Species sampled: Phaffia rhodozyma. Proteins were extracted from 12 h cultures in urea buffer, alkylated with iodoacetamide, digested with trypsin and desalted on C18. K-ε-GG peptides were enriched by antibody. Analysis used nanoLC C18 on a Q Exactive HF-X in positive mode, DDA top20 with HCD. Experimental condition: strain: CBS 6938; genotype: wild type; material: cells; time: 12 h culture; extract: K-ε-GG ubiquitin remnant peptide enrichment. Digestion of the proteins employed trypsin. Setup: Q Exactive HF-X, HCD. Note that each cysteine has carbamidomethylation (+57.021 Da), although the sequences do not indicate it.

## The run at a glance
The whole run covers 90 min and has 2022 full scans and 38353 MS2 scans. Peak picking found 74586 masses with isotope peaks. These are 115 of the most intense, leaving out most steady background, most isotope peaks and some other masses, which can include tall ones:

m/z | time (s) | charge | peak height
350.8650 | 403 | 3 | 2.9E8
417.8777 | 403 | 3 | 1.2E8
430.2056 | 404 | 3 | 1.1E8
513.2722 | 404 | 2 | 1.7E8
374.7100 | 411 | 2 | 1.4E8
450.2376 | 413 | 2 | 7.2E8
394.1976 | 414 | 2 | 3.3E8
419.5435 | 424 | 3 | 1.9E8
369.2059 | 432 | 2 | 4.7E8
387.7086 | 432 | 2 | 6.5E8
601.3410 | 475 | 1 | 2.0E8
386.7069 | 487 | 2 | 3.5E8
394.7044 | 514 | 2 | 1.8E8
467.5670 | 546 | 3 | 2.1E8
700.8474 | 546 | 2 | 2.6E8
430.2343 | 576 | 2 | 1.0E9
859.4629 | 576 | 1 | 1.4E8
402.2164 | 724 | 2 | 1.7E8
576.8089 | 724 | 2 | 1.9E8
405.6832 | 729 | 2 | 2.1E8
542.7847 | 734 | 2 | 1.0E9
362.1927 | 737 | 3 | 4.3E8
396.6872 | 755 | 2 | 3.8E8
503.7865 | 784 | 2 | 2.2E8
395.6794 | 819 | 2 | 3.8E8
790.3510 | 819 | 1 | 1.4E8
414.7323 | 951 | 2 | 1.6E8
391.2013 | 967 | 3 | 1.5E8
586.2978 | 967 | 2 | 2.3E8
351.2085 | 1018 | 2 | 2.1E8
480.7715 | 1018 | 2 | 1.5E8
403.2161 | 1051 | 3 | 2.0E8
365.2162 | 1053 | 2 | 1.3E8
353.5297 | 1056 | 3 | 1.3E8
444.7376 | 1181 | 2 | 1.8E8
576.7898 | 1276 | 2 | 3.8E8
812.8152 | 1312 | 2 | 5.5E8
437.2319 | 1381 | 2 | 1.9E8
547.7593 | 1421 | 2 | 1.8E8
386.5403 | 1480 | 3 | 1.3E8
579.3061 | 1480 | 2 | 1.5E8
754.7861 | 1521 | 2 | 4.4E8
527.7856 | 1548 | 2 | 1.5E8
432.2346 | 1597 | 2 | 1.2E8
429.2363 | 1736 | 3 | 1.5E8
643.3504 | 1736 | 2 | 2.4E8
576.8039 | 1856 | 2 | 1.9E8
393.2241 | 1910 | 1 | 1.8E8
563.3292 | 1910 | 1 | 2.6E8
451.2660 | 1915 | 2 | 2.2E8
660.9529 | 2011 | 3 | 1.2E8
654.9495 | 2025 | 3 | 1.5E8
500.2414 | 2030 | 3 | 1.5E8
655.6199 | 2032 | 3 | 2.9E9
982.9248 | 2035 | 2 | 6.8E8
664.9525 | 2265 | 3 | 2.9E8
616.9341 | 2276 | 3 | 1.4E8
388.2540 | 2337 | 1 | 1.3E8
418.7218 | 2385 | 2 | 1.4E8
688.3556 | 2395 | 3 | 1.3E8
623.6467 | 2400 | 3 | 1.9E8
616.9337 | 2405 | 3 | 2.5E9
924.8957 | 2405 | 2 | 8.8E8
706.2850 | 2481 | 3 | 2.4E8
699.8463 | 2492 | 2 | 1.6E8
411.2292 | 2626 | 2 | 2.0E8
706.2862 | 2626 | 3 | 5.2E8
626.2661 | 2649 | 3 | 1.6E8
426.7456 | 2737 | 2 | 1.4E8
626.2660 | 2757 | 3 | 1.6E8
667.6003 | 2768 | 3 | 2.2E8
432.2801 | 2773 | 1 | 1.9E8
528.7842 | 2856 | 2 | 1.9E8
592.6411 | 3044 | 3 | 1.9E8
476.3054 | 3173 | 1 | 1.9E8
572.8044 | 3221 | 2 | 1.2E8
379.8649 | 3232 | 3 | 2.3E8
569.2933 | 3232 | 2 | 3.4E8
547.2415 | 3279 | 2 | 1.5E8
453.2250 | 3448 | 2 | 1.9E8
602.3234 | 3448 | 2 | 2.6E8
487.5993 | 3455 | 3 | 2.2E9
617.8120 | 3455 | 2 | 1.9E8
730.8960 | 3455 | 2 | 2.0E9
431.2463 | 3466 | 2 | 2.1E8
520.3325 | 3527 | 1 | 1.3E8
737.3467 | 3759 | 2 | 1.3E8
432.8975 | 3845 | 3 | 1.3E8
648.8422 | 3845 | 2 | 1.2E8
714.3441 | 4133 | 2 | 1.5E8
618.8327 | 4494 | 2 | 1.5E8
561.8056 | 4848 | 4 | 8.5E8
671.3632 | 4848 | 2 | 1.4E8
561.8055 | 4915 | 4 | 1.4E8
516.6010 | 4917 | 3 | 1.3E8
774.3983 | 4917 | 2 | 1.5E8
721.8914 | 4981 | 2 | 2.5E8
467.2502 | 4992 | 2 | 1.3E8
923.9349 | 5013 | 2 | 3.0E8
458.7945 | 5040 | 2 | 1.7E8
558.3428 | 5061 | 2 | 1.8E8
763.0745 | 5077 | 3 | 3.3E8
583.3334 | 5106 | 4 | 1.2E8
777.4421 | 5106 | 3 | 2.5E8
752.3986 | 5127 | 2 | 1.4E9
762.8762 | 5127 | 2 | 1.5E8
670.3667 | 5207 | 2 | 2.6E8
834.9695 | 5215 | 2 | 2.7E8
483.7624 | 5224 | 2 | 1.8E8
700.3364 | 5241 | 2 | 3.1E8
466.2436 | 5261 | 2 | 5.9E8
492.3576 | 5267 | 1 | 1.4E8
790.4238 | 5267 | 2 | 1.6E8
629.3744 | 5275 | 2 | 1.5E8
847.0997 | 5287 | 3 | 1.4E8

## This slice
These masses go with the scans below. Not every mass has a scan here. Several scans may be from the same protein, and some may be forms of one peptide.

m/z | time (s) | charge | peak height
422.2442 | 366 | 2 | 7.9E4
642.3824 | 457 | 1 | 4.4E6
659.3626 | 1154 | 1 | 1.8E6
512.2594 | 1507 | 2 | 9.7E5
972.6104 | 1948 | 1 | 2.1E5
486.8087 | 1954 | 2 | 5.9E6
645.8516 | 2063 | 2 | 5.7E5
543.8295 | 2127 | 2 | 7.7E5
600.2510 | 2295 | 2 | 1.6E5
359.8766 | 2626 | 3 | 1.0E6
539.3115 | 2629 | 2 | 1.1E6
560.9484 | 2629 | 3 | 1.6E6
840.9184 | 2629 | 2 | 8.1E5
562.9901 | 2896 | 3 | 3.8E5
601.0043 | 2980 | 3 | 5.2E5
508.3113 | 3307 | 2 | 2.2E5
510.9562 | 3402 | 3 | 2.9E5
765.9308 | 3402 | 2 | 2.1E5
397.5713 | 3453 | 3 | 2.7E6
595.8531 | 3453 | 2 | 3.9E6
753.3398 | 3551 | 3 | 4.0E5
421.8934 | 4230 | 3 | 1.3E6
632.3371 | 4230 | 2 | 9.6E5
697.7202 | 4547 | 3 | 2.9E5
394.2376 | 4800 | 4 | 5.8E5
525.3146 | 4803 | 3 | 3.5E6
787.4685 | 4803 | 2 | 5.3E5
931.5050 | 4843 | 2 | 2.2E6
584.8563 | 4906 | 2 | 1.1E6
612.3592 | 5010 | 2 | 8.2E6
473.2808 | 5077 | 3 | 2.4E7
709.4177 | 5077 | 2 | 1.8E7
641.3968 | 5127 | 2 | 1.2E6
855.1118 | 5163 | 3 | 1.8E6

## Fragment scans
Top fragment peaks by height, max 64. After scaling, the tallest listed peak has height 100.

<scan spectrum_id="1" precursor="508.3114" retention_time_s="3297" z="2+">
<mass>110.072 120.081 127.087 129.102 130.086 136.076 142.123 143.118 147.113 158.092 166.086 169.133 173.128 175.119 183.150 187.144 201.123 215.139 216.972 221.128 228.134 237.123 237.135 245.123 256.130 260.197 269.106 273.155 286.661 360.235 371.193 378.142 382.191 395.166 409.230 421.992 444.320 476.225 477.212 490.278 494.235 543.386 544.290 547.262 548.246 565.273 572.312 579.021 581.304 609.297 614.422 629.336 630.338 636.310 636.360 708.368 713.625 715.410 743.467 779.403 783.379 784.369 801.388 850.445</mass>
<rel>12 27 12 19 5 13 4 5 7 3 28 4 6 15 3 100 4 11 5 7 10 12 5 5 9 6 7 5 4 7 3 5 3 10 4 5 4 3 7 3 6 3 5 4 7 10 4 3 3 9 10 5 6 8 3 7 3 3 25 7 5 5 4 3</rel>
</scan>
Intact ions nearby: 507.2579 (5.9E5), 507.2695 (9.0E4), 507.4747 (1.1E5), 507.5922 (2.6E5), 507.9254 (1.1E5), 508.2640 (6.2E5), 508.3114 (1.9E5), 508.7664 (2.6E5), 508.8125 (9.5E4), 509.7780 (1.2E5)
Annotation: 147.113 y1+ +K | 260.197 y2+ +L | 444.320 y4+ +AL | 543.386 y5+ +V | 614.422 y6+ +A | 743.467 y7+ +E | 273.155 b2+ +(+43.01)-TK | 237.123 b4++ +EA | 572.312 b5+ +V | 129.102 y1-H2O+ | 130.086 y1-NH3+ | 256.130 b2-NH3+
Shortlist:
1) (+43.01)-TKEAVALLK, probability 0.85

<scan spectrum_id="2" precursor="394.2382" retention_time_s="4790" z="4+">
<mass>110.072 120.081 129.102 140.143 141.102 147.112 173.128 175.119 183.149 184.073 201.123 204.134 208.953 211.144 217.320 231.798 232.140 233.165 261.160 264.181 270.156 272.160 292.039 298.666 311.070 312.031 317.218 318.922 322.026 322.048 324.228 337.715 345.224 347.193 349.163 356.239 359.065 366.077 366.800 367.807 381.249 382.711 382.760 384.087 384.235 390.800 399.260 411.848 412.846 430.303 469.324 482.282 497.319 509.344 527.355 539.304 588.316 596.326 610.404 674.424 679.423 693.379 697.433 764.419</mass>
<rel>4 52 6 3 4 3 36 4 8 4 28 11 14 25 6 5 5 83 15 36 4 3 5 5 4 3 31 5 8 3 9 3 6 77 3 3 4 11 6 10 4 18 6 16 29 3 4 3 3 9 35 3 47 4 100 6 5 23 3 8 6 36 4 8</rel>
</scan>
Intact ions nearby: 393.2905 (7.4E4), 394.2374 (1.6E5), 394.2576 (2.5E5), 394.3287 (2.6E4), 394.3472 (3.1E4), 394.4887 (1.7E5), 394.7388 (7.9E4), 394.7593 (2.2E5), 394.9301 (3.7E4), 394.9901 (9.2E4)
Annotation: 175.119 y1+ +R | 232.140 y2+ +G | 345.224 y3+ +L | 482.282 y4+ +H | 539.304 y5+ +G | 270.156 y5++ | 596.326 y6+ +G | 298.666 y6++ | 693.379 y7+ +P | 347.193 y7++ | 231.798 y7+++ | 764.419 y8+ +A | 382.711 y8++ | 384.235 b3+ +RLN | 497.319 b4+ +L | 610.404 b5+ +L | 697.433 b6+ +S | 679.423 b6-H2O+ | 356.239 a3+ | 469.324 a4+ | 272.160 SLA internal | 349.163 PGGH internal | 110.072 Imm-H
Shortlist:
1) RLNLLSLAPGGHLGR, probability 0.99

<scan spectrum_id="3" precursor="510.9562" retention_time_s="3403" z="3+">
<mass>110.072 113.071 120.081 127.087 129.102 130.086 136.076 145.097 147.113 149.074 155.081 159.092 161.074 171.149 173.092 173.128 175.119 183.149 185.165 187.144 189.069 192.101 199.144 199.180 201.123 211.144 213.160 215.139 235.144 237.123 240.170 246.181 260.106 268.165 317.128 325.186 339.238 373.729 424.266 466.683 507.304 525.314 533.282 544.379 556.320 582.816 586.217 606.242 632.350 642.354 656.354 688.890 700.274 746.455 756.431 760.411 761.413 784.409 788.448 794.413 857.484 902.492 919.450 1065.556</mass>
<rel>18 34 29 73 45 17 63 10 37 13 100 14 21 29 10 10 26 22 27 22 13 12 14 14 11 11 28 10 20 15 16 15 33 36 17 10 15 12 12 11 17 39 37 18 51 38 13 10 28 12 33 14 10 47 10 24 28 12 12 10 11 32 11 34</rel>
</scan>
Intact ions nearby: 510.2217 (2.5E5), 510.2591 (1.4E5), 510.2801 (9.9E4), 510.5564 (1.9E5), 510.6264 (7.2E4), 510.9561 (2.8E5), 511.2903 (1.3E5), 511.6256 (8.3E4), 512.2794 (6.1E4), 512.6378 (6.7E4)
Annotation: 147.113 y1+ +K | 246.181 y2+ +V | 544.379 y5+ +KGI | 788.448 y7+ +ED | 902.492 y8+ +N | 1065.556 y9+ +Y | 533.282 y9++ | 582.816 y10++ +V | 632.350 y11++ +V | 688.890 y12++ +L | 155.081 b2+ +GP | 268.165 b3+ +L | 129.102 y1-H2O+ | 130.086 y1-NH3+ | 127.087 a2+ | 240.170 a3+ | 136.076 Imm-Y
Shortlist:
1) GPLVVYNEDKGIVK, probability 0.99

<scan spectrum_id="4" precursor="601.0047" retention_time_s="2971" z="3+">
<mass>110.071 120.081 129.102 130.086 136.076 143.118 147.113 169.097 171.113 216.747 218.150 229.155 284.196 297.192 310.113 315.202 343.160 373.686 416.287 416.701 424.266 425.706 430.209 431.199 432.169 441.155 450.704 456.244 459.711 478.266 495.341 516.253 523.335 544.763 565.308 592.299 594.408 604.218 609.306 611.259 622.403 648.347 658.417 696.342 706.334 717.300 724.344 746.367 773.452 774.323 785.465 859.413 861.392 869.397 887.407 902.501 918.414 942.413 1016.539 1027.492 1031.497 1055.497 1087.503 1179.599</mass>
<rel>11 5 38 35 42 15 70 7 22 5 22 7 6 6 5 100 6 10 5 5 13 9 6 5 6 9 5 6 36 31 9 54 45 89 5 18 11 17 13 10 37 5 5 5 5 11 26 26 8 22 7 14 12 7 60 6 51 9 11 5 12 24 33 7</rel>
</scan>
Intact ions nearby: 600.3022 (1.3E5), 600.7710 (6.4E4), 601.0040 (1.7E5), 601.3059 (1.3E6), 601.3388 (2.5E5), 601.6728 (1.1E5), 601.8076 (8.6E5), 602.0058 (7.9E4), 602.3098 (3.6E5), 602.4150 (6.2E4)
Annotation: 147.113 y1+ +K | 416.287 y4+ +GIV | 773.452 y6+ +DK(+114.04) | 902.501 y7+ +E | 1016.539 y8+ +N | 1179.599 y9+ +Y | 424.266 b4+ | 523.335 b5+ +V | 622.403 b6+ +V | 785.465 b7+ +Y | 129.102 y1-H2O+ | 130.086 y1-NH3+ | 229.155 y2-NH3+ | 495.341 a5+ | 594.408 a6+ | 136.076 Imm-Y
Shortlist:
1) RGPLVVYNEDK(+114.04)GIVK, probability 0.99
Likely co-fragmented peptide: LGLGDHMYPAK, 2+, precursor 601.31. Ions: 171.113 b2+ | 218.150 y2+ | 284.196 b3+ | 315.202 y3+ | 456.244 b5+ | 478.266 y4+ | 609.306 y5+ | 724.344 b7+ | 746.367 y6+ | 861.392 y7+ | 887.407 b8+ | 918.414 y8+ | 1031.497 y9+ | 1055.497 b10+

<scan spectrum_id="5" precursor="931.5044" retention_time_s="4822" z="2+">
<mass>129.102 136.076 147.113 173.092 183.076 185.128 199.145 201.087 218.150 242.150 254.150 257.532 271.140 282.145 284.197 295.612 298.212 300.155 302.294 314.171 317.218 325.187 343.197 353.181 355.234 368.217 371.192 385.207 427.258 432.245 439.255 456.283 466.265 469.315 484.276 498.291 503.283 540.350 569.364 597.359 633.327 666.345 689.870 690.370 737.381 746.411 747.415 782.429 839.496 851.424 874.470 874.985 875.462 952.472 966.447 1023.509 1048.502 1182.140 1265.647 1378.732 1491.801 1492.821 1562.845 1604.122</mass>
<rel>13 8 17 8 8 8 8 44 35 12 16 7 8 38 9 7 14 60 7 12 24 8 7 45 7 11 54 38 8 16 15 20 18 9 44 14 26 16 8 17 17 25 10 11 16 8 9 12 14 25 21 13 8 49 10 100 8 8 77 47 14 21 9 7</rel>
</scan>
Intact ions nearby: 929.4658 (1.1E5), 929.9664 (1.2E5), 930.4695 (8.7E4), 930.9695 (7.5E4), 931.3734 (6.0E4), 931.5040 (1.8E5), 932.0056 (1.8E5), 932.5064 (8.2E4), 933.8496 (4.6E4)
Annotation: 147.113 y1+ +K | 218.150 y2+ +A | 317.218 y3+ +V | 432.245 y4+ +D | 503.283 y5+ +A | 666.345 y6+ +Y | 737.381 y7+ +A | 851.424 y8+ +N | 952.472 y9+ +T | 1023.509 y10+ +A | 1265.647 y11+ +K(+114.04) | 633.327 y11++ | 1378.732 y12+ +L | 689.870 y12++ | 746.411 y13++ +L | 1562.845 y14+ +A | 201.087 b2+ +EA | 300.155 b3+ +V | 371.192 b4+ +A | 484.276 b5+ +L | 597.359 b6+ +L | 839.496 b7+ +K(+114.04) | 129.102 y1-H2O+ | 183.076 b2-H2O+ | 282.145 b3-H2O+ | 353.181 b4-H2O+ | 466.265 b5-H2O+ | 173.092 a2+ | 343.197 a4+ | 456.283 a5+ | 569.364 a6+ | 185.128 AL internal | 242.150 AVA internal | 284.197 VAL internal | 298.212 ALL internal | 355.234 AVAL internal | 469.315 LLK(+114.04) internal | 540.350 ALLK(+114.04) internal | 136.076 Imm-Y | 690.370 y12++ 13C
Shortlist:
1) EAVALLK(+114.04)ATNAYADVAK, probability 0.99

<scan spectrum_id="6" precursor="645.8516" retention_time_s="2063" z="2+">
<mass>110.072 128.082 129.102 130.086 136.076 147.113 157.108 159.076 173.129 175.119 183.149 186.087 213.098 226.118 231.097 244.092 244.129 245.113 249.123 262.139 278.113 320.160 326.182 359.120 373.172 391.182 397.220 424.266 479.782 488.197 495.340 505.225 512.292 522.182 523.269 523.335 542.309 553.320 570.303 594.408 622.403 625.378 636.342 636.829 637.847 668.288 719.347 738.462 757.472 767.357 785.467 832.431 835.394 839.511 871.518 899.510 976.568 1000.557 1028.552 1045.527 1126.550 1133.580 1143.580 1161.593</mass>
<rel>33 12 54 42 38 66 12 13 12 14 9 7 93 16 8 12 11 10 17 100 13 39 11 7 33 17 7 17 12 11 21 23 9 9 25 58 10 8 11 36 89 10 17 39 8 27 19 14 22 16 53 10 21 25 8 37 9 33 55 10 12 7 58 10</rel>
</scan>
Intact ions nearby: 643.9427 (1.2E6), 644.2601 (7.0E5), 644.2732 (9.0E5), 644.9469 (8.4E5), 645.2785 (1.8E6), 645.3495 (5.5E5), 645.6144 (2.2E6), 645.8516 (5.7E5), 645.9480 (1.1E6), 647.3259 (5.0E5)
Annotation: 147.113 y1+ +K | 262.139 y2+ +D | 391.182 y3+ +E | 505.225 y4+ +N | 668.288 y5+ +Y | 767.357 y6+ +V | 1133.580 y10+ | 424.266 b4+ | 523.335 b5+ +V | 622.403 b6+ +V | 785.467 b7+ +Y | 899.510 b8+ +N | 1028.552 b9+ +E | 1143.580 b10+ +D | 129.102 y1-H2O+ | 130.086 y1-NH3+ | 244.129 y2-H2O+ | 245.113 y2-NH3+ | 373.172 y3-H2O+ | 488.197 y4-NH3+ | 1126.550 b10-NH3+ | 495.340 a5+ | 594.408 a6+ | 757.472 a7+ | 871.518 a8+ | 1000.557 a9+ | 636.342 precursor-H2O++ | 636.829 precursor-NH3++ | 244.092 NE internal | 278.113 YN internal | 359.120 NED internal | 522.182 YNED internal | 136.076 Imm-Y
Shortlist:
1) RGPLVVYNEDK as its M+1 isotope, probability 0.90

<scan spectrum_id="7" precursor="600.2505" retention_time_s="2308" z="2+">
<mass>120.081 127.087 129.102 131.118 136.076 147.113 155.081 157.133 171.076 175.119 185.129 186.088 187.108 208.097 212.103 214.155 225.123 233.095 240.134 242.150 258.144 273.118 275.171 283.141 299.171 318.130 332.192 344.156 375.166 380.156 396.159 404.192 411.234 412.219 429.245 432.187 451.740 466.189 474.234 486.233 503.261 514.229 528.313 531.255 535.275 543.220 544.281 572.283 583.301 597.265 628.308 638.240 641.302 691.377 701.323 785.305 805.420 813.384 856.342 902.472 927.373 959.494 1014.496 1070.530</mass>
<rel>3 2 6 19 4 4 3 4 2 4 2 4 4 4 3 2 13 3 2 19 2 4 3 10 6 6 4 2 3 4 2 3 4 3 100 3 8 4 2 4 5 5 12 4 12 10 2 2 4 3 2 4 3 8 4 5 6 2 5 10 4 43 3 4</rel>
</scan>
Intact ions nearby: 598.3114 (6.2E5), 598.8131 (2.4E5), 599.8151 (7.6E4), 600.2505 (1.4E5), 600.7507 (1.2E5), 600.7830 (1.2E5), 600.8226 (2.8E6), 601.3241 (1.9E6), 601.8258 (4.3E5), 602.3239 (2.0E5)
Annotation: 175.119 y1+ +R | 466.189 y3+ +MC | 638.240 y5+ +GN(+0.98) | 785.305 y6+ +F | 856.342 y7+ +A | 927.373 y8+ +A | 273.118 b3+ +SGQ | 344.156 b4+ +A | 120.081 Imm-F
Shortlist:
1) SGQAAFGN(+0.98)MCR, probability 0.85

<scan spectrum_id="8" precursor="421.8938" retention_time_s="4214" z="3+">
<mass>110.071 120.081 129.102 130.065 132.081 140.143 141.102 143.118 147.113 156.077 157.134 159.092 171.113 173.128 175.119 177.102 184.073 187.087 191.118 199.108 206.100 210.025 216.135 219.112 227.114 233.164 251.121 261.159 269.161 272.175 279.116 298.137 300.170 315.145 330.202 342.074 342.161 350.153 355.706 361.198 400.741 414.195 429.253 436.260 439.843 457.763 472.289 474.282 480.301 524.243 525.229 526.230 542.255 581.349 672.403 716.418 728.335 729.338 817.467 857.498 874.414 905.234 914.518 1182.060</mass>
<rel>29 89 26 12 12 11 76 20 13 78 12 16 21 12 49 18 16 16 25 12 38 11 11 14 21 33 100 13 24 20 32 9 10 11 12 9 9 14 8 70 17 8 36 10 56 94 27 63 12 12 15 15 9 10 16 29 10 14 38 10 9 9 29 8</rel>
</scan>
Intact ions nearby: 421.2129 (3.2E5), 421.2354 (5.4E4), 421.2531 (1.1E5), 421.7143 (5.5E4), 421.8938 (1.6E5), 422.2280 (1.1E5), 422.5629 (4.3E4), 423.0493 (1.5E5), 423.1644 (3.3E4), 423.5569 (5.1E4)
Annotation: 175.119 y1+ +R | 361.198 y2+ +W | 474.282 y3+ +I | 716.418 y4+ +K(+114.04) | 817.467 y5+ +T | 914.518 y6+ +P | 457.763 y6++ | 279.116 b2+ +MF | 350.153 b3+ +A | 251.121 a2+ | 120.081 Imm-F | 159.092 Imm-W
Shortlist:
1) MFAPTK(+114.04)IWR, probability 0.99

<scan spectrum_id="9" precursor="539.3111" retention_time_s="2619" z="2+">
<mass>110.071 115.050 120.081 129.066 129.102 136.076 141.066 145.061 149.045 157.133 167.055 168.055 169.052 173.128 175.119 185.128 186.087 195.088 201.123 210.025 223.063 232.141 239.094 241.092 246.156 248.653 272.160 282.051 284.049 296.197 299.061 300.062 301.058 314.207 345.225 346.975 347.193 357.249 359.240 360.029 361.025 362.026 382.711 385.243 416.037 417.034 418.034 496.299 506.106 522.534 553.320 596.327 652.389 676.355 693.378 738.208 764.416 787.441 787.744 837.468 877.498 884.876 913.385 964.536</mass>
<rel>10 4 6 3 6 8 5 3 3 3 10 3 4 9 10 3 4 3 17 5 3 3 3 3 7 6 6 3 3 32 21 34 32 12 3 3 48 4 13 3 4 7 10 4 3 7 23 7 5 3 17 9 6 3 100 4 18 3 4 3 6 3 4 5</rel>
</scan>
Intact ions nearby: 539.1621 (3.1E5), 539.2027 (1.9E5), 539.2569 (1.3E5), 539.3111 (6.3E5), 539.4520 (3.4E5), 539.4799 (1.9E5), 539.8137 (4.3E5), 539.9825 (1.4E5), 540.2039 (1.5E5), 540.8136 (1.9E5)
Relative to scan 2, this peptide measures about 496.32 Da lighter. Shared peaks include scan 2's y1+, y2+, y3+, y6+, y7+, y7++, y8+ and y8++. Moved by the same mass: that scan's b6+ to 201.123 (b2+ here).
Annotation: 175.119 y1+ +R | 232.141 y2+ +G | 345.225 y3+ +L | 596.327 y6+ +GGH | 693.378 y7+ +P | 347.193 y7++ | 764.416 y8+ +A | 382.711 y8++ | 877.498 y9+ +L | 964.536 y10+ +S | 201.123 b2+ +LS | 314.207 b3+ +L | 385.243 b4+ +A | 676.355 y7-NH3+ | 296.197 b3-H2O+ | 173.128 a2+ | 357.249 a4+ | 115.050 GG internal | 157.133 LA-CO internal | 185.128 LA internal | 195.088 GH internal | 272.160 SLA internal | 110.071 Imm-H
Shortlist:
1) LSLAPGGHLGR, probability 0.99

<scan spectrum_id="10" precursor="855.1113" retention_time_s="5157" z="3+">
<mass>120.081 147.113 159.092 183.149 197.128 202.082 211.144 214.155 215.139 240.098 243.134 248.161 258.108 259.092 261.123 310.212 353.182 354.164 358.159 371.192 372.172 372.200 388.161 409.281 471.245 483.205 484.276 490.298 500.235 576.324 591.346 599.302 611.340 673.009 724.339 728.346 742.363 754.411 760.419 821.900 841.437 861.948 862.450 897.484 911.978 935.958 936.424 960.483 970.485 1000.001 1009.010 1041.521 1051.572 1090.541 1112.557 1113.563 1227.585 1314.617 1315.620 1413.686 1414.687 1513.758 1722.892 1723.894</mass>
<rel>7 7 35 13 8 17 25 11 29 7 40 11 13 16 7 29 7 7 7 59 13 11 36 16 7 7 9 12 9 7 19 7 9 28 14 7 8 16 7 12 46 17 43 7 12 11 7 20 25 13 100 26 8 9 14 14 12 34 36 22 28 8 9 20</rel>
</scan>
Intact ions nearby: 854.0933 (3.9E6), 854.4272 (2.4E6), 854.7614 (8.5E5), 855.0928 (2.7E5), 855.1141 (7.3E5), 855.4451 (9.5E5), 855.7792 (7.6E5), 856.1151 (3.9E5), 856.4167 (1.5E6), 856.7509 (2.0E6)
Annotation: 147.113 y1+ +K | 248.161 y2+ +T | 490.298 y3+ +K(+114.04) | 591.346 y4+ +T | 754.411 y5+ +Y | 970.485 y7+ +ES | 1041.521 y8+ +A | 1112.557 y9+ +A | 1227.585 y10+ +D | 1314.617 y11+ +S | 1413.686 y12+ +V | 861.948 y15++ +PLV | 243.134 b2+ +IE | 371.192 b3+ +Q | 484.276 b4+ +I | 742.363 b6+ +EE | 841.437 b7+ +V | 1051.572 b9+ +PL | 1722.892 b16+ | 353.182 b3-H2O+ | 354.164 b3-NH3+ | 215.139 a2+ | 258.108 DAA internal | 310.212 VPL internal | 358.159 EEV internal | 409.281 VPLV internal | 471.245 IEEV internal | 500.235 EQIE internal | 611.340 PLVVSD internal | 1113.563 y9+ 13C | 1315.620 y11+ 13C | 1414.687 y12+ 13C
Shortlist:
1) IEQIEEVPLVVSDAAESYTK(+114.04)TK, probability 0.99

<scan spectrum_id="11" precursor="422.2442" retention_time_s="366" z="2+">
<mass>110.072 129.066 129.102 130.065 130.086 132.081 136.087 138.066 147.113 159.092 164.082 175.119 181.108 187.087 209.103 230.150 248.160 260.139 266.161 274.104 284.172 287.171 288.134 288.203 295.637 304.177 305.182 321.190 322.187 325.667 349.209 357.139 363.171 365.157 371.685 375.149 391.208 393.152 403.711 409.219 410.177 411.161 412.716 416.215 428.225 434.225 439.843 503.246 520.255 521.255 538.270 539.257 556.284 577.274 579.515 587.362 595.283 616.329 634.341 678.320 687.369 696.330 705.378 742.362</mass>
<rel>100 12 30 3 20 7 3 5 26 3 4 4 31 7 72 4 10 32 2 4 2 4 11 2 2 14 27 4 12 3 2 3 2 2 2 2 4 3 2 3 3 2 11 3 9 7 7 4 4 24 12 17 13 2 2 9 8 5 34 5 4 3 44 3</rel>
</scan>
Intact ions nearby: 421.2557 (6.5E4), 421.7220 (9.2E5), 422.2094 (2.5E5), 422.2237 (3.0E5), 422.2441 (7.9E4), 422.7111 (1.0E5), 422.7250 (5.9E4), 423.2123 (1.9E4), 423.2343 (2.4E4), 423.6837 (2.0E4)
Annotation: 175.119 y1+ +R | 288.203 y2+ +L | 587.362 y4+ +GK(+114.04) | 129.066 b2+ +AG | 556.284 b5+ +QGK(+114.04) | 538.270 b5-H2O+ | 539.257 b5-NH3+
Shortlist:
1) AGQGK(+114.04)LR, probability 0.90
Likely co-fragmented peptide: HAISEGTK, 2+, precursor 421.72. Ions: 147.113 y1+ | 209.103 b2+ | 248.160 y2+ | 305.182 y3+ | 322.187 b3+ | 409.219 b4+ | 434.225 y4+ | 521.255 y5+ | 595.283 b6+ | 634.341 y6+ | 696.330 b7+ | 705.378 y7+

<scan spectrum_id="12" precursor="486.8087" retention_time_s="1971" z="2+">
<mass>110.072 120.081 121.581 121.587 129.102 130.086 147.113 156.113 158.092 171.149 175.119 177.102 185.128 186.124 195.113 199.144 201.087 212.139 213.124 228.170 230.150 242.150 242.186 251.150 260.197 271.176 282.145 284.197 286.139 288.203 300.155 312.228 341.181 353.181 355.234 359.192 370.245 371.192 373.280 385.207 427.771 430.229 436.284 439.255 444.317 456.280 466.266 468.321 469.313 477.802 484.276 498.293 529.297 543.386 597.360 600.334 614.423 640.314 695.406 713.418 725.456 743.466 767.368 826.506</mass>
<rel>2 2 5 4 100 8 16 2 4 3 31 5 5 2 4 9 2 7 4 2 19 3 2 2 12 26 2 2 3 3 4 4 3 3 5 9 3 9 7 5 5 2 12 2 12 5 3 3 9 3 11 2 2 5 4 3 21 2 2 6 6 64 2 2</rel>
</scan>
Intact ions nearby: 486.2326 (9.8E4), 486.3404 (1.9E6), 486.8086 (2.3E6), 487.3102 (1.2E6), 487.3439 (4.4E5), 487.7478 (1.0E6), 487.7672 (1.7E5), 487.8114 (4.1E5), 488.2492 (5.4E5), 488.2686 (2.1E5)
Against scan 1, this peptide measures about 43.01 Da lighter. The peaks in common include that scan's y1+, y2+, y4+, y5+, y6+ and y7+. Moved by the same mass: scan 1's b2+ to 230.150, b5+ to 529.297.
Annotation: 147.113 y1+ +K | 260.197 y2+ +L | 373.280 y3+ +L | 444.317 y4+ +A | 543.386 y5+ +V | 614.423 y6+ +A | 743.466 y7+ +E | 436.284 y8++ +K | 230.150 b2+ +TK | 359.192 b3+ +E | 430.229 b4+ +A | 529.297 b5+ +V | 600.334 b6+ +A | 713.418 b7+ +L | 826.506 b8+ +L | 129.102 y1-H2O+ | 130.086 y1-NH3+ | 242.186 y2-H2O+ | 725.456 y7-H2O+ | 427.771 y8-NH3++ | 212.139 b2-H2O+ | 213.124 b2-NH3+ | 341.181 b3-H2O+ | 695.406 b7-H2O+ | 477.802 precursor-H2O++ | 185.128 AL internal | 201.087 EA internal | 242.150 AVA internal | 282.145 EAV-H2O internal | 284.197 VAL internal | 300.155 EAV internal | 355.234 AVAL internal | 371.192 EAVA internal
Shortlist:
1) TKEAVALLK, probability 0.99

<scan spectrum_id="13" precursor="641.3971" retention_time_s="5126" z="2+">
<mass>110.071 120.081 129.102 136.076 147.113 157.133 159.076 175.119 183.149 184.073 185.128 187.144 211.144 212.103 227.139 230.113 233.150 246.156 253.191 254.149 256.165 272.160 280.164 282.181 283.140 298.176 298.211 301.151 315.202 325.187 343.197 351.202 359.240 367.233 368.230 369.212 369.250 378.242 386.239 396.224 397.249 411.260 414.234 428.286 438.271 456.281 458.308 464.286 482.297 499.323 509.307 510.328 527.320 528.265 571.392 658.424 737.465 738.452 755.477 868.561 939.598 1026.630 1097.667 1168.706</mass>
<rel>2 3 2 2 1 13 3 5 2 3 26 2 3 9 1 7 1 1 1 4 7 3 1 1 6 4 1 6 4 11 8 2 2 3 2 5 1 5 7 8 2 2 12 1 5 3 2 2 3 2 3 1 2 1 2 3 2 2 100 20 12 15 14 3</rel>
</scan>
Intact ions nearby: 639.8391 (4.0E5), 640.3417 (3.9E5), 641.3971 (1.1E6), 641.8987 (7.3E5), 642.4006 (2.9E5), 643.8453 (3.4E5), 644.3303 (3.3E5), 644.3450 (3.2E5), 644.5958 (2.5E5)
Annotation: 175.119 y1+ +R | 246.156 y2+ +A | 359.240 y3+ +L | 458.308 y4+ +V | 571.392 y5+ +L | 658.424 y6+ +S | 755.477 y7+ +P | 378.242 y7++ | 868.561 y8+ +L | 939.598 y9+ +A | 1026.630 y10+ +S | 1097.667 y11+ +A | 1168.706 y12+ +A | 185.128 b2+ +LA | 256.165 b3+ +A | 343.197 b4+ +S | 414.234 b5+ +A | 527.320 b6+ +L | 737.465 y7-H2O+ | 738.452 y7-NH3+ | 325.187 b4-H2O+ | 396.224 b5-H2O+ | 509.307 b6-H2O+ | 157.133 a2+ | 315.202 a4+ | 386.239 a5+ | 499.323 a6+ | 159.076 AS internal | 183.149 LP-CO internal | 211.144 LP internal | 212.103 AAS-H2O internal | 230.113 AAS internal | 254.149 SAL-H2O internal | 272.160 SAL internal | 280.164 LPS-H2O internal | 282.181 ALP internal | 298.176 LPS internal | 301.151 AASA internal | 369.212 SALP internal | 411.260 LPSL internal | 510.328 PSLVL internal
Shortlist:
1) LAASALPSLVLAR, probability 0.99

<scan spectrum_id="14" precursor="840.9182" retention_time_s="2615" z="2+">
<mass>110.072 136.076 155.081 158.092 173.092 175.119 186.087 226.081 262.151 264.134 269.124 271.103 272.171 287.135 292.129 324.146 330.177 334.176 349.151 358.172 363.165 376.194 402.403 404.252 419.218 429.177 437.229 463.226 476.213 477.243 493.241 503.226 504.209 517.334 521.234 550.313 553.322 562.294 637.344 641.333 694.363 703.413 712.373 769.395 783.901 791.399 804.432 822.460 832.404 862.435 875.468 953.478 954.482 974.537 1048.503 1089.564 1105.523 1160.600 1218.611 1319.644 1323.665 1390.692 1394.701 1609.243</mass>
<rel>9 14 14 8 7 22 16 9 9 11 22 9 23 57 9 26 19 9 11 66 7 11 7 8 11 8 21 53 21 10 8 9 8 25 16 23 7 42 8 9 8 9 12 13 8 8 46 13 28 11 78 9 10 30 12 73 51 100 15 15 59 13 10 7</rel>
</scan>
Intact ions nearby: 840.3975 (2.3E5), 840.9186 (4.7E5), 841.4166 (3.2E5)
Annotation: 175.119 y1+ +R | 262.151 y2+ +S | 376.194 y3+ +N | 463.226 y4+ +S | 562.294 y5+ +V | 804.432 y6+ +K(+114.04) | 875.468 y7+ +A | 974.537 y8+ +V | 1089.564 y9+ +D | 1160.600 y10+ +A | 1323.665 y11+ +Y | 1394.701 y12+ +A | 173.092 b2+ +AT | 287.135 b3+ +N | 358.172 b4+ +A | 521.234 b5+ +Y | 1218.611 b11+ | 158.092 y1-NH3+ | 155.081 b2-H2O+ | 269.124 b3-H2O+ | 503.226 b5-H2O+ | 504.209 b5-NH3+ | 330.177 a4+ | 493.241 a5+ | 832.404 precursor-NH3++ | 186.087 NA internal | 349.151 NAY internal | 136.076 Imm-Y
Shortlist:
1) ATNAYADVAK(+114.04)VSNSR, probability 0.99

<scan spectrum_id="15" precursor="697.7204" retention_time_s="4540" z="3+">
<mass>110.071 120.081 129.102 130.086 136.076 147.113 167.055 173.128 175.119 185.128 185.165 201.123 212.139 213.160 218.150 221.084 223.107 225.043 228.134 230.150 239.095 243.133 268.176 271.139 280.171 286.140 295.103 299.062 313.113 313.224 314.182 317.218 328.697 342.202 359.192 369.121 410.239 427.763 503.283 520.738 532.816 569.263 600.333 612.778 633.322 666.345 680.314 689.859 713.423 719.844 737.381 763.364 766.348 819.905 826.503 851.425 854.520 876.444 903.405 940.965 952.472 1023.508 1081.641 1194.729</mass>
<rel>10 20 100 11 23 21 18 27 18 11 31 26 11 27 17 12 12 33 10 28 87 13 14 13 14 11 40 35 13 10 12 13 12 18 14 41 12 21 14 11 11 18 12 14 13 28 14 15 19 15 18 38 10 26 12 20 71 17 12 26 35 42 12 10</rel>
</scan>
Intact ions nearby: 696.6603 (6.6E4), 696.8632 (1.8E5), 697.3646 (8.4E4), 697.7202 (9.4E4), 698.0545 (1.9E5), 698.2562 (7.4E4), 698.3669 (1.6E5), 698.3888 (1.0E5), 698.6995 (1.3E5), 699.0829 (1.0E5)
Against scan 5, the neutral mass is about 229.15 Da heavier. Recurring here: that scan's y3+, y5+, y6+, y7+, y8+, y9+, y10+ and y11++. Shifted by that mass: that scan's b4+ to 600.333 (b6+ here), b5+ to 713.423 (b7+ here), b6+ to 826.503 (b8+ here).
Annotation: 147.113 y1+ +K | 218.150 y2+ +A | 317.218 y3+ +V | 503.283 y5+ +AD | 666.345 y6+ +Y | 737.381 y7+ +A | 851.425 y8+ +N | 952.472 y9+ +T | 1023.508 y10+ +A | 633.322 y11++ +K(+114.04) | 230.150 b2+ +TK | 359.192 b3+ +E | 600.333 b6+ +AVA | 713.423 b7+ +L | 826.503 b8+ +L | 129.102 y1-H2O+ | 130.086 y1-NH3+ | 201.123 y2-NH3+ | 212.139 b2-H2O+ | 286.140 ADV internal | 136.076 Imm-Y
Shortlist:
1) TKEAVALLK(+114.04)ATNAYADVAK, probability 0.99

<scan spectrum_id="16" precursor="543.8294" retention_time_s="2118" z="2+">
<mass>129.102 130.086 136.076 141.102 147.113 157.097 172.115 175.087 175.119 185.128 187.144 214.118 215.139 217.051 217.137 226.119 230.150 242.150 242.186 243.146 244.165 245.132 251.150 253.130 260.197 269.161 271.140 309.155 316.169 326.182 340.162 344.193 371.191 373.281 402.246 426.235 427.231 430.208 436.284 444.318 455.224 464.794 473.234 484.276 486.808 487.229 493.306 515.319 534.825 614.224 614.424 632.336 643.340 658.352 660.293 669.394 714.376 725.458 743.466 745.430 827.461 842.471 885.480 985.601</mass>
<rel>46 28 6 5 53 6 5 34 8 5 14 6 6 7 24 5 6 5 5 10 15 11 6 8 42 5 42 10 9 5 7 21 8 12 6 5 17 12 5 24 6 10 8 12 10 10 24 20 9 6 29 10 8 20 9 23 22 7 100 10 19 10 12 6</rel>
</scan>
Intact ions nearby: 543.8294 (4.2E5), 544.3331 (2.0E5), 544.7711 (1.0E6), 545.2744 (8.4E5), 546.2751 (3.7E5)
Relative to scan 12, the neutral mass is about 114.04 Da heavier. Shared peaks include scan 12's y1+, y2+, y3+, y4+, y6+ and y7+. Shifted by that mass: that scan's b2+ to 344.193, b3+ to 473.234, b5+ to 643.340, b6+ to 714.376, b7+ to 827.461.
Annotation: 147.113 y1+ +K | 260.197 y2+ +L | 373.281 y3+ +L | 444.318 y4+ +A | 614.424 y6+ +AV | 743.466 y7+ +E | 985.601 y8+ +K(+114.04) | 493.306 y8++ | 344.193 b2+ +TK(+114.04) | 473.234 b3+ +E | 643.340 b5+ +AV | 714.376 b6+ +A | 827.461 b7+ +L | 129.102 y1-H2O+ | 130.086 y1-NH3+ | 242.186 y2-H2O+ | 725.458 y7-H2O+ | 326.182 b2-H2O+ | 455.224 b3-H2O+ | 534.825 precursor-H2O++ | 185.128 AL internal | 242.150 AVA internal | 371.191 EAVA internal
Shortlist:
1) TK(+114.04)EAVALLK, probability 0.99

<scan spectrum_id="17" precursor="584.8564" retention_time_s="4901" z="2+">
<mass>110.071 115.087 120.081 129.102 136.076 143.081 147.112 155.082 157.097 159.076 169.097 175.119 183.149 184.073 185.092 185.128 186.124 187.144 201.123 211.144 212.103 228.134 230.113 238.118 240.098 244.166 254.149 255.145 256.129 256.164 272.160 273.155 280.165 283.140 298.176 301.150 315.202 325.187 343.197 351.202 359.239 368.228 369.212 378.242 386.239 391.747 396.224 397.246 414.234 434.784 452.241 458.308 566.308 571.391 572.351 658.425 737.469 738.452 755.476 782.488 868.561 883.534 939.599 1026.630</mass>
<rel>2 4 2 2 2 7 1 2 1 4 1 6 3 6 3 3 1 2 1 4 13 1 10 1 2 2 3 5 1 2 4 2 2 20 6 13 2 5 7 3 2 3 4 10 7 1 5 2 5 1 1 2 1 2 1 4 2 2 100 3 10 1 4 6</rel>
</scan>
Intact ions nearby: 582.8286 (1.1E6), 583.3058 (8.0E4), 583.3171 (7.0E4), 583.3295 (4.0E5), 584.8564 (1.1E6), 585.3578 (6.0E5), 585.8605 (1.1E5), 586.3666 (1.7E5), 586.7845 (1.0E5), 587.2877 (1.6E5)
Compared with scan 13, this peptide measures about 113.08 Da lighter. Shared peaks include that scan's y4+, y5+, y6+, y7+, y7++, y8+, y9+ and y10+. Moved by the same mass: scan 13's b3+ to 143.081 (b2+ here), b4+ to 230.113 (b3+ here), b5+ to 301.150 (b4+ here), b6+ to 414.234 (b5+ here).
Annotation: 175.119 y1+ +R | 359.239 y3+ +LA | 458.308 y4+ +V | 571.391 y5+ +L | 658.425 y6+ +S | 755.476 y7+ +P | 378.242 y7++ | 868.561 y8+ +L | 434.784 y8++ | 939.599 y9+ +A | 1026.630 y10+ +S | 143.081 b2+ +AA | 230.113 b3+ +S | 301.150 b4+ +A | 414.234 b5+ +L | 737.469 y7-H2O+ | 738.452 y7-NH3+ | 212.103 b3-H2O+ | 283.140 b4-H2O+ | 396.224 b5-H2O+ | 115.087 a2+ | 273.155 a4+ | 386.239 a5+ | 157.097 PS-CO internal | 159.076 AS internal | 183.149 LP-CO internal | 185.092 PS internal | 185.128 AL internal | 201.123 SL internal | 211.144 LP internal | 254.149 SAL-H2O internal | 272.160 SAL internal | 280.165 LPS-H2O internal | 298.176 LPS internal | 343.197 ASAL internal | 369.212 SALP internal | 397.246 PSLV internal
Shortlist:
1) AASALPSLVLAR, probability 0.99

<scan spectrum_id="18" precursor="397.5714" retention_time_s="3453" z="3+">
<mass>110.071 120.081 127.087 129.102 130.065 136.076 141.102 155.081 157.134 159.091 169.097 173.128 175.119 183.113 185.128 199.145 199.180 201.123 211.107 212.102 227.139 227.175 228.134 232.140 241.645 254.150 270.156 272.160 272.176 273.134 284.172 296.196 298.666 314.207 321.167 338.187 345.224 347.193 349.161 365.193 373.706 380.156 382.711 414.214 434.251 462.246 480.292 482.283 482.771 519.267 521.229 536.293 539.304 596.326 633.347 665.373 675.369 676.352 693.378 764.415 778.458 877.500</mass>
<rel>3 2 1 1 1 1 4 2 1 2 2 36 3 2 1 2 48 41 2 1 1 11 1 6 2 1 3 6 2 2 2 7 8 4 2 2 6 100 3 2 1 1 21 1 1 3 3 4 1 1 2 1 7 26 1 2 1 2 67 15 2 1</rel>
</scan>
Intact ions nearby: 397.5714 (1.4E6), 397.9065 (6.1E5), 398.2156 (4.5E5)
Compared with scan 9, this peptide measures about 113.08 Da heavier. Shared peaks include scan 9's y2+, y3+, y6+, y7+, y7++, y8+, y8++ and y9+. Moved by the same mass: scan 9's b2+ to 314.207 (b3+ here).
Annotation: 175.119 y1+ +R | 232.140 y2+ +G | 345.224 y3+ +L | 482.283 y4+ +H | 241.645 y4++ | 539.304 y5+ +G | 270.156 y5++ | 596.326 y6+ +G | 298.666 y6++ | 693.378 y7+ +P | 347.193 y7++ | 764.415 y8+ +A | 382.711 y8++ | 877.500 y9+ +L | 482.771 y10++ +S | 227.175 b2+ +LL | 314.207 b3+ +S | 480.292 b10++ | 676.352 y7-NH3+ | 296.196 b3-H2O+ | 199.180 a2+ | 127.087 PG-CO internal | 141.102 AP-CO internal | 155.081 PG internal | 157.134 LA-CO internal | 169.097 AP internal | 173.128 LS-CO internal | 183.113 LS-H2O internal | 185.128 LA internal | 201.123 LS internal | 212.102 PGG internal | 254.150 SLA-H2O internal | 272.160 SLA internal | 349.161 PGGH internal | 365.193 GGHL internal | 462.246 PGGHL internal | 519.267 PGGHLG internal | 110.071 Imm-H
Shortlist:
1) LLSLAPGGHLGR, probability 0.99

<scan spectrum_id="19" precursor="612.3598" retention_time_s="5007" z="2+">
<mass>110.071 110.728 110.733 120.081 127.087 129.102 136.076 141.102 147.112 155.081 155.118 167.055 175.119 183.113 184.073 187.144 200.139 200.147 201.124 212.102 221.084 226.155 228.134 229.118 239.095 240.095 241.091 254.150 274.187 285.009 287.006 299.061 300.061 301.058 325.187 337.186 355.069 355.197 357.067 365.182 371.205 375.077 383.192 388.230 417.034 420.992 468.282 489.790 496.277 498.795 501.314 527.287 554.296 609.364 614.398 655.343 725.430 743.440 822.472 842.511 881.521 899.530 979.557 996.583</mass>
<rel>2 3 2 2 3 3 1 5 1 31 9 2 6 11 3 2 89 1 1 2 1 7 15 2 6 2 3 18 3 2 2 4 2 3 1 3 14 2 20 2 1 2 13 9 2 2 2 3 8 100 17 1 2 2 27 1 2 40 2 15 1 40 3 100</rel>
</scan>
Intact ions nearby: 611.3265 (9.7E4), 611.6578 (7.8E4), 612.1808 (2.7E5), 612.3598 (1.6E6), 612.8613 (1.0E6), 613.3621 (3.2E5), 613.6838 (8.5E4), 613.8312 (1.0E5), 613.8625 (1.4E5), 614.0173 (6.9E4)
Annotation: 175.119 y1+ +R | 274.187 y2+ +V | 388.230 y3+ +N | 501.314 y4+ +I | 614.398 y5+ +L | 743.440 y6+ +E | 842.511 y7+ +V | 899.530 y8+ +G | 996.583 y9+ +P | 498.795 y9++ | 228.134 b2+ +NI | 325.187 b3+ +P | 371.205 y3-NH3+ | 725.430 y6-H2O+ | 881.521 y8-H2O+ | 979.557 y9-NH3+ | 489.790 y9-H2O++ | 365.182 b4-NH3+ | 200.139 a2+ | 127.087 PG-CO internal | 155.081 PG internal | 201.124 VE-CO internal | 229.118 VE internal | 254.150 PGV internal | 383.192 PGVE internal | 496.277 PGVEL internal | 609.364 PGVELI internal
Shortlist:
1) NIPGVELINVR, probability 0.99

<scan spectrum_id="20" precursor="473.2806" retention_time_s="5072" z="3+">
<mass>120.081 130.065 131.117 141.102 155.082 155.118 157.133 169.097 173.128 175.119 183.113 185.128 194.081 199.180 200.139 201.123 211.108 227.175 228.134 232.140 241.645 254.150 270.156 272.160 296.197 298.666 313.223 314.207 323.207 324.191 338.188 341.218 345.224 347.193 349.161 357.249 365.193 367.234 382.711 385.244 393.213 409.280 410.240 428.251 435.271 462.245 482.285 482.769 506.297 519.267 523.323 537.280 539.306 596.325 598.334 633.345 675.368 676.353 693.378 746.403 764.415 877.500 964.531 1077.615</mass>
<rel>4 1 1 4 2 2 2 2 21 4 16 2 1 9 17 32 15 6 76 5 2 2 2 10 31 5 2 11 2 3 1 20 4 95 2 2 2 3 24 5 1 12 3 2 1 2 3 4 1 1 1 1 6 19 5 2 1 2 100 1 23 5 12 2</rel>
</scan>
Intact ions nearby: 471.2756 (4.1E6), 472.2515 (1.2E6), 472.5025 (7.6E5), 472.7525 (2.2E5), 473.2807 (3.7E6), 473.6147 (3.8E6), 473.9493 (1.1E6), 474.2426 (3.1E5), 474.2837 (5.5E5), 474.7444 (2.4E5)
Against scan 2, the neutral mass is about 156.10 Da lighter. Recurring here: scan 2's y5+, y5++, y6+, y6++, y7+, y7++, y8+ and y8++. Shifted by that mass: that scan's b3+ to 228.134 (b2+ here), b4+ to 341.218 (b3+ here).
Annotation: 175.119 y1+ +R | 232.140 y2+ +G | 345.224 y3+ +L | 482.285 y4+ +H | 241.645 y4++ | 539.306 y5+ +G | 270.156 y5++ | 596.325 y6+ +G | 298.666 y6++ | 693.378 y7+ +P | 347.193 y7++ | 764.415 y8+ +A | 382.711 y8++ | 877.500 y9+ +L | 964.531 y10+ +S | 482.769 y10++ | 1077.615 y11+ +L | 228.134 b2+ +LN | 341.218 b3+ +L | 676.353 y7-NH3+ | 211.108 b2-NH3+ | 323.207 b3-H2O+ | 324.191 b3-NH3+ | 523.323 b5-H2O+ | 200.139 a2+ | 313.223 a3+ | 141.102 AP-CO internal | 155.082 PG internal | 157.133 LA-CO internal | 169.097 AP internal | 173.128 LS-CO internal | 183.113 LS-H2O internal | 185.128 LA internal | 199.180 LL-CO internal | 201.123 LS internal | 227.175 LL internal | 254.150 SLA-H2O internal | 272.160 SLA internal | 296.197 LLS-H2O internal | 314.207 LLS internal | 349.161 PGGH internal | 365.193 GGHL internal | 385.244 LSLA internal | 428.251 NLLS internal | 462.245 PGGHL internal | 519.267 PGGHLG internal
Shortlist:
1) LNLLSLAPGGHLGR, probability 0.99

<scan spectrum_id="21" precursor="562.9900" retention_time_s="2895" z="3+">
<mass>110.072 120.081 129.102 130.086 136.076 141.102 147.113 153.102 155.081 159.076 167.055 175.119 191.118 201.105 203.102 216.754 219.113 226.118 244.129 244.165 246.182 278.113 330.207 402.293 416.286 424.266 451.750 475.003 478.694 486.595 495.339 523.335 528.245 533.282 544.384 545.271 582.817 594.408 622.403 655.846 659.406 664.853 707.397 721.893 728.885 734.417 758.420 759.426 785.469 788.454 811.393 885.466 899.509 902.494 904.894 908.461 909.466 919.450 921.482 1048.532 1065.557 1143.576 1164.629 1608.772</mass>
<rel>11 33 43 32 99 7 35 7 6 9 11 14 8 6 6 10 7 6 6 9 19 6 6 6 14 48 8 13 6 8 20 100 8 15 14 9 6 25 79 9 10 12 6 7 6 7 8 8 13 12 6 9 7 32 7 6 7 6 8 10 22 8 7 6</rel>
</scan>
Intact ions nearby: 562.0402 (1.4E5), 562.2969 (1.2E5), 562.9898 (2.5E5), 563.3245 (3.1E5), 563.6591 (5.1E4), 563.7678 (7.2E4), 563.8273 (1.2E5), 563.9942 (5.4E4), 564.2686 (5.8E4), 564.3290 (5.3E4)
Relative to scan 4, the neutral mass is about 114.04 Da lighter. Recurring here: scan 4's b4+, b5+, b6+, b7+, y1+ and y4+. Shifted by that mass: that scan's y6+ to 659.406, y7+ to 788.454, y8+ to 902.494, y9+ to 1065.557.
Annotation: 147.113 y1+ +K | 246.182 y2+ +V | 416.286 y4+ +GI | 544.384 y5+ +K | 659.406 y6+ +D | 330.207 y6++ | 788.454 y7+ +E | 902.494 y8+ +N | 451.750 y8++ | 1065.557 y9+ +Y | 533.282 y9++ | 1164.629 y10+ +V | 582.817 y10++ | 424.266 b4+ | 523.335 b5+ +V | 622.403 b6+ +V | 785.469 b7+ +Y | 899.509 b8+ +N | 1143.576 b10+ +ED | 664.853 b12++ +KG | 129.102 y1-H2O+ | 130.086 y1-NH3+ | 885.466 y8-NH3+ | 1048.532 y9-NH3+ | 655.846 b12-H2O++ | 495.339 a5+ | 594.408 a6+ | 155.081 GP internal | 244.129 DK internal | 278.113 YN internal | 136.076 Imm-Y
Shortlist:
1) RGPLVVYNEDKGIVK, probability 0.99

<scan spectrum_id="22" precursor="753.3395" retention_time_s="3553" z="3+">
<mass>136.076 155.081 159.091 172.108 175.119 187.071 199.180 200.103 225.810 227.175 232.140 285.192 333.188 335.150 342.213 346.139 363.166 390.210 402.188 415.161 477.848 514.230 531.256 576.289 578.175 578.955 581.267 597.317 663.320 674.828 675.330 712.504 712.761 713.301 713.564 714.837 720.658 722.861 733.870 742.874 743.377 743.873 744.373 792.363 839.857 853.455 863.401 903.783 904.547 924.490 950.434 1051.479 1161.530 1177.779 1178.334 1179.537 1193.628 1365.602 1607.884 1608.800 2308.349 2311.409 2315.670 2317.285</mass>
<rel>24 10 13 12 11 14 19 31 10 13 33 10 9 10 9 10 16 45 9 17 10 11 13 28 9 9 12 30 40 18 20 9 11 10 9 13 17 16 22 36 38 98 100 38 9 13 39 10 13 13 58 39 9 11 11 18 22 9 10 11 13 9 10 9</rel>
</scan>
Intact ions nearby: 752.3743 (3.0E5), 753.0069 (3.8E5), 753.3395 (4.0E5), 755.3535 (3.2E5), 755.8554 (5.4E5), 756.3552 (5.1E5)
Annotation: 175.119 y1+ +R | 232.140 y2+ +G | 333.188 y3+ +T | 390.210 y4+ +G | 576.289 y5+ +W | 663.320 y6+ +S | 792.363 y7+ +E | 863.401 y8+ +A | 1051.479 y10+ +TS | 1179.537 y11+ +Q | 1365.602 y13+ +GE | 200.103 b2+ +QA | 363.166 b3+ +Y | 1161.530 y11-H2O+ | 581.267 y11-H2O++ | 346.139 b3-NH3+ | 531.256 b5-H2O+ | 172.108 a2+ | 136.076 Imm-Y | 159.091 Imm-W
Shortlist:
1) QAYSVASN(+0.98)AGEQTSAESWGTGR, probability 0.65
2) QAYSVASNAGEQTSAESWGTGR as its M+1 isotope, probability 0.25
The 1 Da shift has two readings: isotope or deamidation.

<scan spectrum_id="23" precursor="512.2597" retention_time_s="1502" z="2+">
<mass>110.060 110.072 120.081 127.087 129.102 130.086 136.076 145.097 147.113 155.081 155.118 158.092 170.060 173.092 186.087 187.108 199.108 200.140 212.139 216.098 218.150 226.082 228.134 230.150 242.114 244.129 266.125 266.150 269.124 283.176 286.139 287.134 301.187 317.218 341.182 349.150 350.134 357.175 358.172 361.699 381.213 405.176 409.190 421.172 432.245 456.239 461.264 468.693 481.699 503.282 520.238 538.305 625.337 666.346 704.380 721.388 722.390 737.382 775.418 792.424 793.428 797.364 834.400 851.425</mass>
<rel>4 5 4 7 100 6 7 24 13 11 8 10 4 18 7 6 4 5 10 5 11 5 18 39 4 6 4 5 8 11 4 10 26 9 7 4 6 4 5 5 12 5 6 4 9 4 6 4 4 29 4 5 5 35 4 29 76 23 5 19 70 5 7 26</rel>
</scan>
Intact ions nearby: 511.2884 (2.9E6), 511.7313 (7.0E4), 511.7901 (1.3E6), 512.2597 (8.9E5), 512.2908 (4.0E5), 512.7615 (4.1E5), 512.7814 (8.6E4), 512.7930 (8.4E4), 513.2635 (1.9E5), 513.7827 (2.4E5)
Against scan 14, the neutral mass is about 657.32 Da lighter. Recurring here: scan 14's b2+, b3+ and b4+. Shifted by that mass: that scan's y6+ to 147.113 (y1+ here), y7+ to 218.150 (y2+ here), y8+ to 317.218 (y3+ here), y9+ to 432.245 (y4+ here), y10+ to 503.282 (y5+ here).
Annotation: 147.113 y1+ +K | 218.150 y2+ +A | 317.218 y3+ +V | 432.245 y4+ +D | 503.282 y5+ +A | 666.346 y6+ +Y | 737.382 y7+ +A | 851.425 y8+ +N | 173.092 b2+ +AT | 287.134 b3+ +N | 358.172 b4+ +A | 129.102 y1-H2O+ | 130.086 y1-NH3+ | 200.140 y2-H2O+ | 834.400 y8-NH3+ | 155.081 b2-H2O+ | 269.124 b3-H2O+ | 145.097 a2+ | 286.139 ADV internal | 349.150 NAY internal | 350.134 YAD internal | 357.175 ADVA internal | 421.172 AYAD internal | 136.076 Imm-Y
Shortlist:
1) ATNAYADVAK, probability 0.99
Likely co-fragmented peptide: TKAPSGVSFK, 2+, precursor 511.29. Ions: 230.150 b2+ | 301.187 b3+ | 381.213 y3+ | 721.388 y7+ | 792.424 y8+

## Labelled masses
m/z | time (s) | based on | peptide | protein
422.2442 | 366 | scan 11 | AGQGK(+114.04)LR | 60s ribosomal protein l4 l1 l2 (A0A0F7SLF2)
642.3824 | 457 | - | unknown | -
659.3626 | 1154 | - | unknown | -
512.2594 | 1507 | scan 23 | ATNAYADVAK | 60s ribosomal protein l4 l1 l2 (A0A0F7SLF2)
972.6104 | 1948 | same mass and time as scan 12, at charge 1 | TKEAVALLK | 60s ribosomal protein l4 l1 l2 (A0A0F7SLF2)
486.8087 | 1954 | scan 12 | TKEAVALLK | 60s ribosomal protein l4 l1 l2 (A0A0F7SLF2)
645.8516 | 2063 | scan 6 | RGPLVVYNEDK as its M+1 isotope | 60s ribosomal protein l4 l1 l2 (A0A0F7SLF2)
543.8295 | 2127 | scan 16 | TK(+114.04)EAVALLK | 60s ribosomal protein l4 l1 l2 (A0A0F7SLF2)
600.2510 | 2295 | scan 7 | SGQAAFGN(+0.98)MCR | 60s ribosomal protein l4 l1 l2 (A0A0F7SLF2)
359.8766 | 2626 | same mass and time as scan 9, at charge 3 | LSLAPGGHLGR | 60s ribosomal protein l4 l1 l2 (A0A0F7SLF2)
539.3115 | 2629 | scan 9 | LSLAPGGHLGR | 60s ribosomal protein l4 l1 l2 (A0A0F7SLF2)
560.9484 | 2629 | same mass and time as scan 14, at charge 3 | ATNAYADVAK(+114.04)VSNSR | 60s ribosomal protein l4 l1 l2 (A0A0F7SLF2)
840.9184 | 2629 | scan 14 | ATNAYADVAK(+114.04)VSNSR | 60s ribosomal protein l4 l1 l2 (A0A0F7SLF2)
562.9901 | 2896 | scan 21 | RGPLVVYNEDKGIVK | 60s ribosomal protein l4 l1 l2 (A0A0F7SLF2)
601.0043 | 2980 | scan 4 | RGPLVVYNEDK(+114.04)GIVK | 60s ribosomal protein l4 l1 l2 (A0A0F7SLF2)
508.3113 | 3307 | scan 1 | (+43.01)-TKEAVALLK | 60s ribosomal protein l4 l1 l2 (A0A0F7SLF2)
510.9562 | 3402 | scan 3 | GPLVVYNEDKGIVK | 60s ribosomal protein l4 l1 l2 (A0A0F7SLF2)
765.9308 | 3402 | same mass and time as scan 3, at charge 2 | GPLVVYNEDKGIVK | 60s ribosomal protein l4 l1 l2 (A0A0F7SLF2)
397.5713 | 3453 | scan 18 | LLSLAPGGHLGR | 60s ribosomal protein l4 l1 l2 (A0A0F7SLF2)
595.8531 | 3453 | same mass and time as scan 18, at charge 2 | LLSLAPGGHLGR | 60s ribosomal protein l4 l1 l2 (A0A0F7SLF2)
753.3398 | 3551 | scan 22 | QAYSVASN(+0.98)AGEQTSAESWGTGR (uncertain) | 60s ribosomal protein l4 l1 l2 (A0A0F7SLF2)
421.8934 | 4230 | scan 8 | MFAPTK(+114.04)IWR | 60s ribosomal protein l4 l1 l2 (A0A0F7SLF2)
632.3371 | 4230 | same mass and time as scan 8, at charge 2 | MFAPTK(+114.04)IWR | 60s ribosomal protein l4 l1 l2 (A0A0F7SLF2)
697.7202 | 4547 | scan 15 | TKEAVALLK(+114.04)ATNAYADVAK | 60s ribosomal protein l4 l1 l2 (A0A0F7SLF2)
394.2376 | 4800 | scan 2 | RLNLLSLAPGGHLGR | 60s ribosomal protein l4 l1 l2 (A0A0F7SLF2)
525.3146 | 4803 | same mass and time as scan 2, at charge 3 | RLNLLSLAPGGHLGR | 60s ribosomal protein l4 l1 l2 (A0A0F7SLF2)
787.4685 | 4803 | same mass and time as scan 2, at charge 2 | RLNLLSLAPGGHLGR | 60s ribosomal protein l4 l1 l2 (A0A0F7SLF2)
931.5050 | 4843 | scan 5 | EAVALLK(+114.04)ATNAYADVAK | 60s ribosomal protein l4 l1 l2 (A0A0F7SLF2)
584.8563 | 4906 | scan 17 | AASALPSLVLAR | 60s ribosomal protein l4 l1 l2 (A0A0F7SLF2)
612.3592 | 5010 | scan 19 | NIPGVELINVR | 60s ribosomal protein l4 l1 l2 (A0A0F7SLF2)
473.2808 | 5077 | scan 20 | LNLLSLAPGGHLGR | 60s ribosomal protein l4 l1 l2 (A0A0F7SLF2)
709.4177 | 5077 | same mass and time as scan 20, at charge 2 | LNLLSLAPGGHLGR | 60s ribosomal protein l4 l1 l2 (A0A0F7SLF2)
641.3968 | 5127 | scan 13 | LAASALPSLVLAR | 60s ribosomal protein l4 l1 l2 (A0A0F7SLF2)
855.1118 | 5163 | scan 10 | IEQIEEVPLVVSDAAESYTK(+114.04)TK | 60s ribosomal protein l4 l1 l2 (A0A0F7SLF2)

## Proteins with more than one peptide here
- Scans 1, 2, 3, 4, 5, 6, 7, 8, 9, 10, 11, 12, 13, 14, 15, 16, 17, 18, 19, 20, 21, 22 and 23: 20 peptides of 60s ribosomal protein l4 l1 l2 (A0A0F7SLF2, Phaffia rhodozyma). These scans cover residues 48-69, 85-95, 99-107, 126-138, 142-185, 189-195, 203-217 and 221-246 of its 373 residues.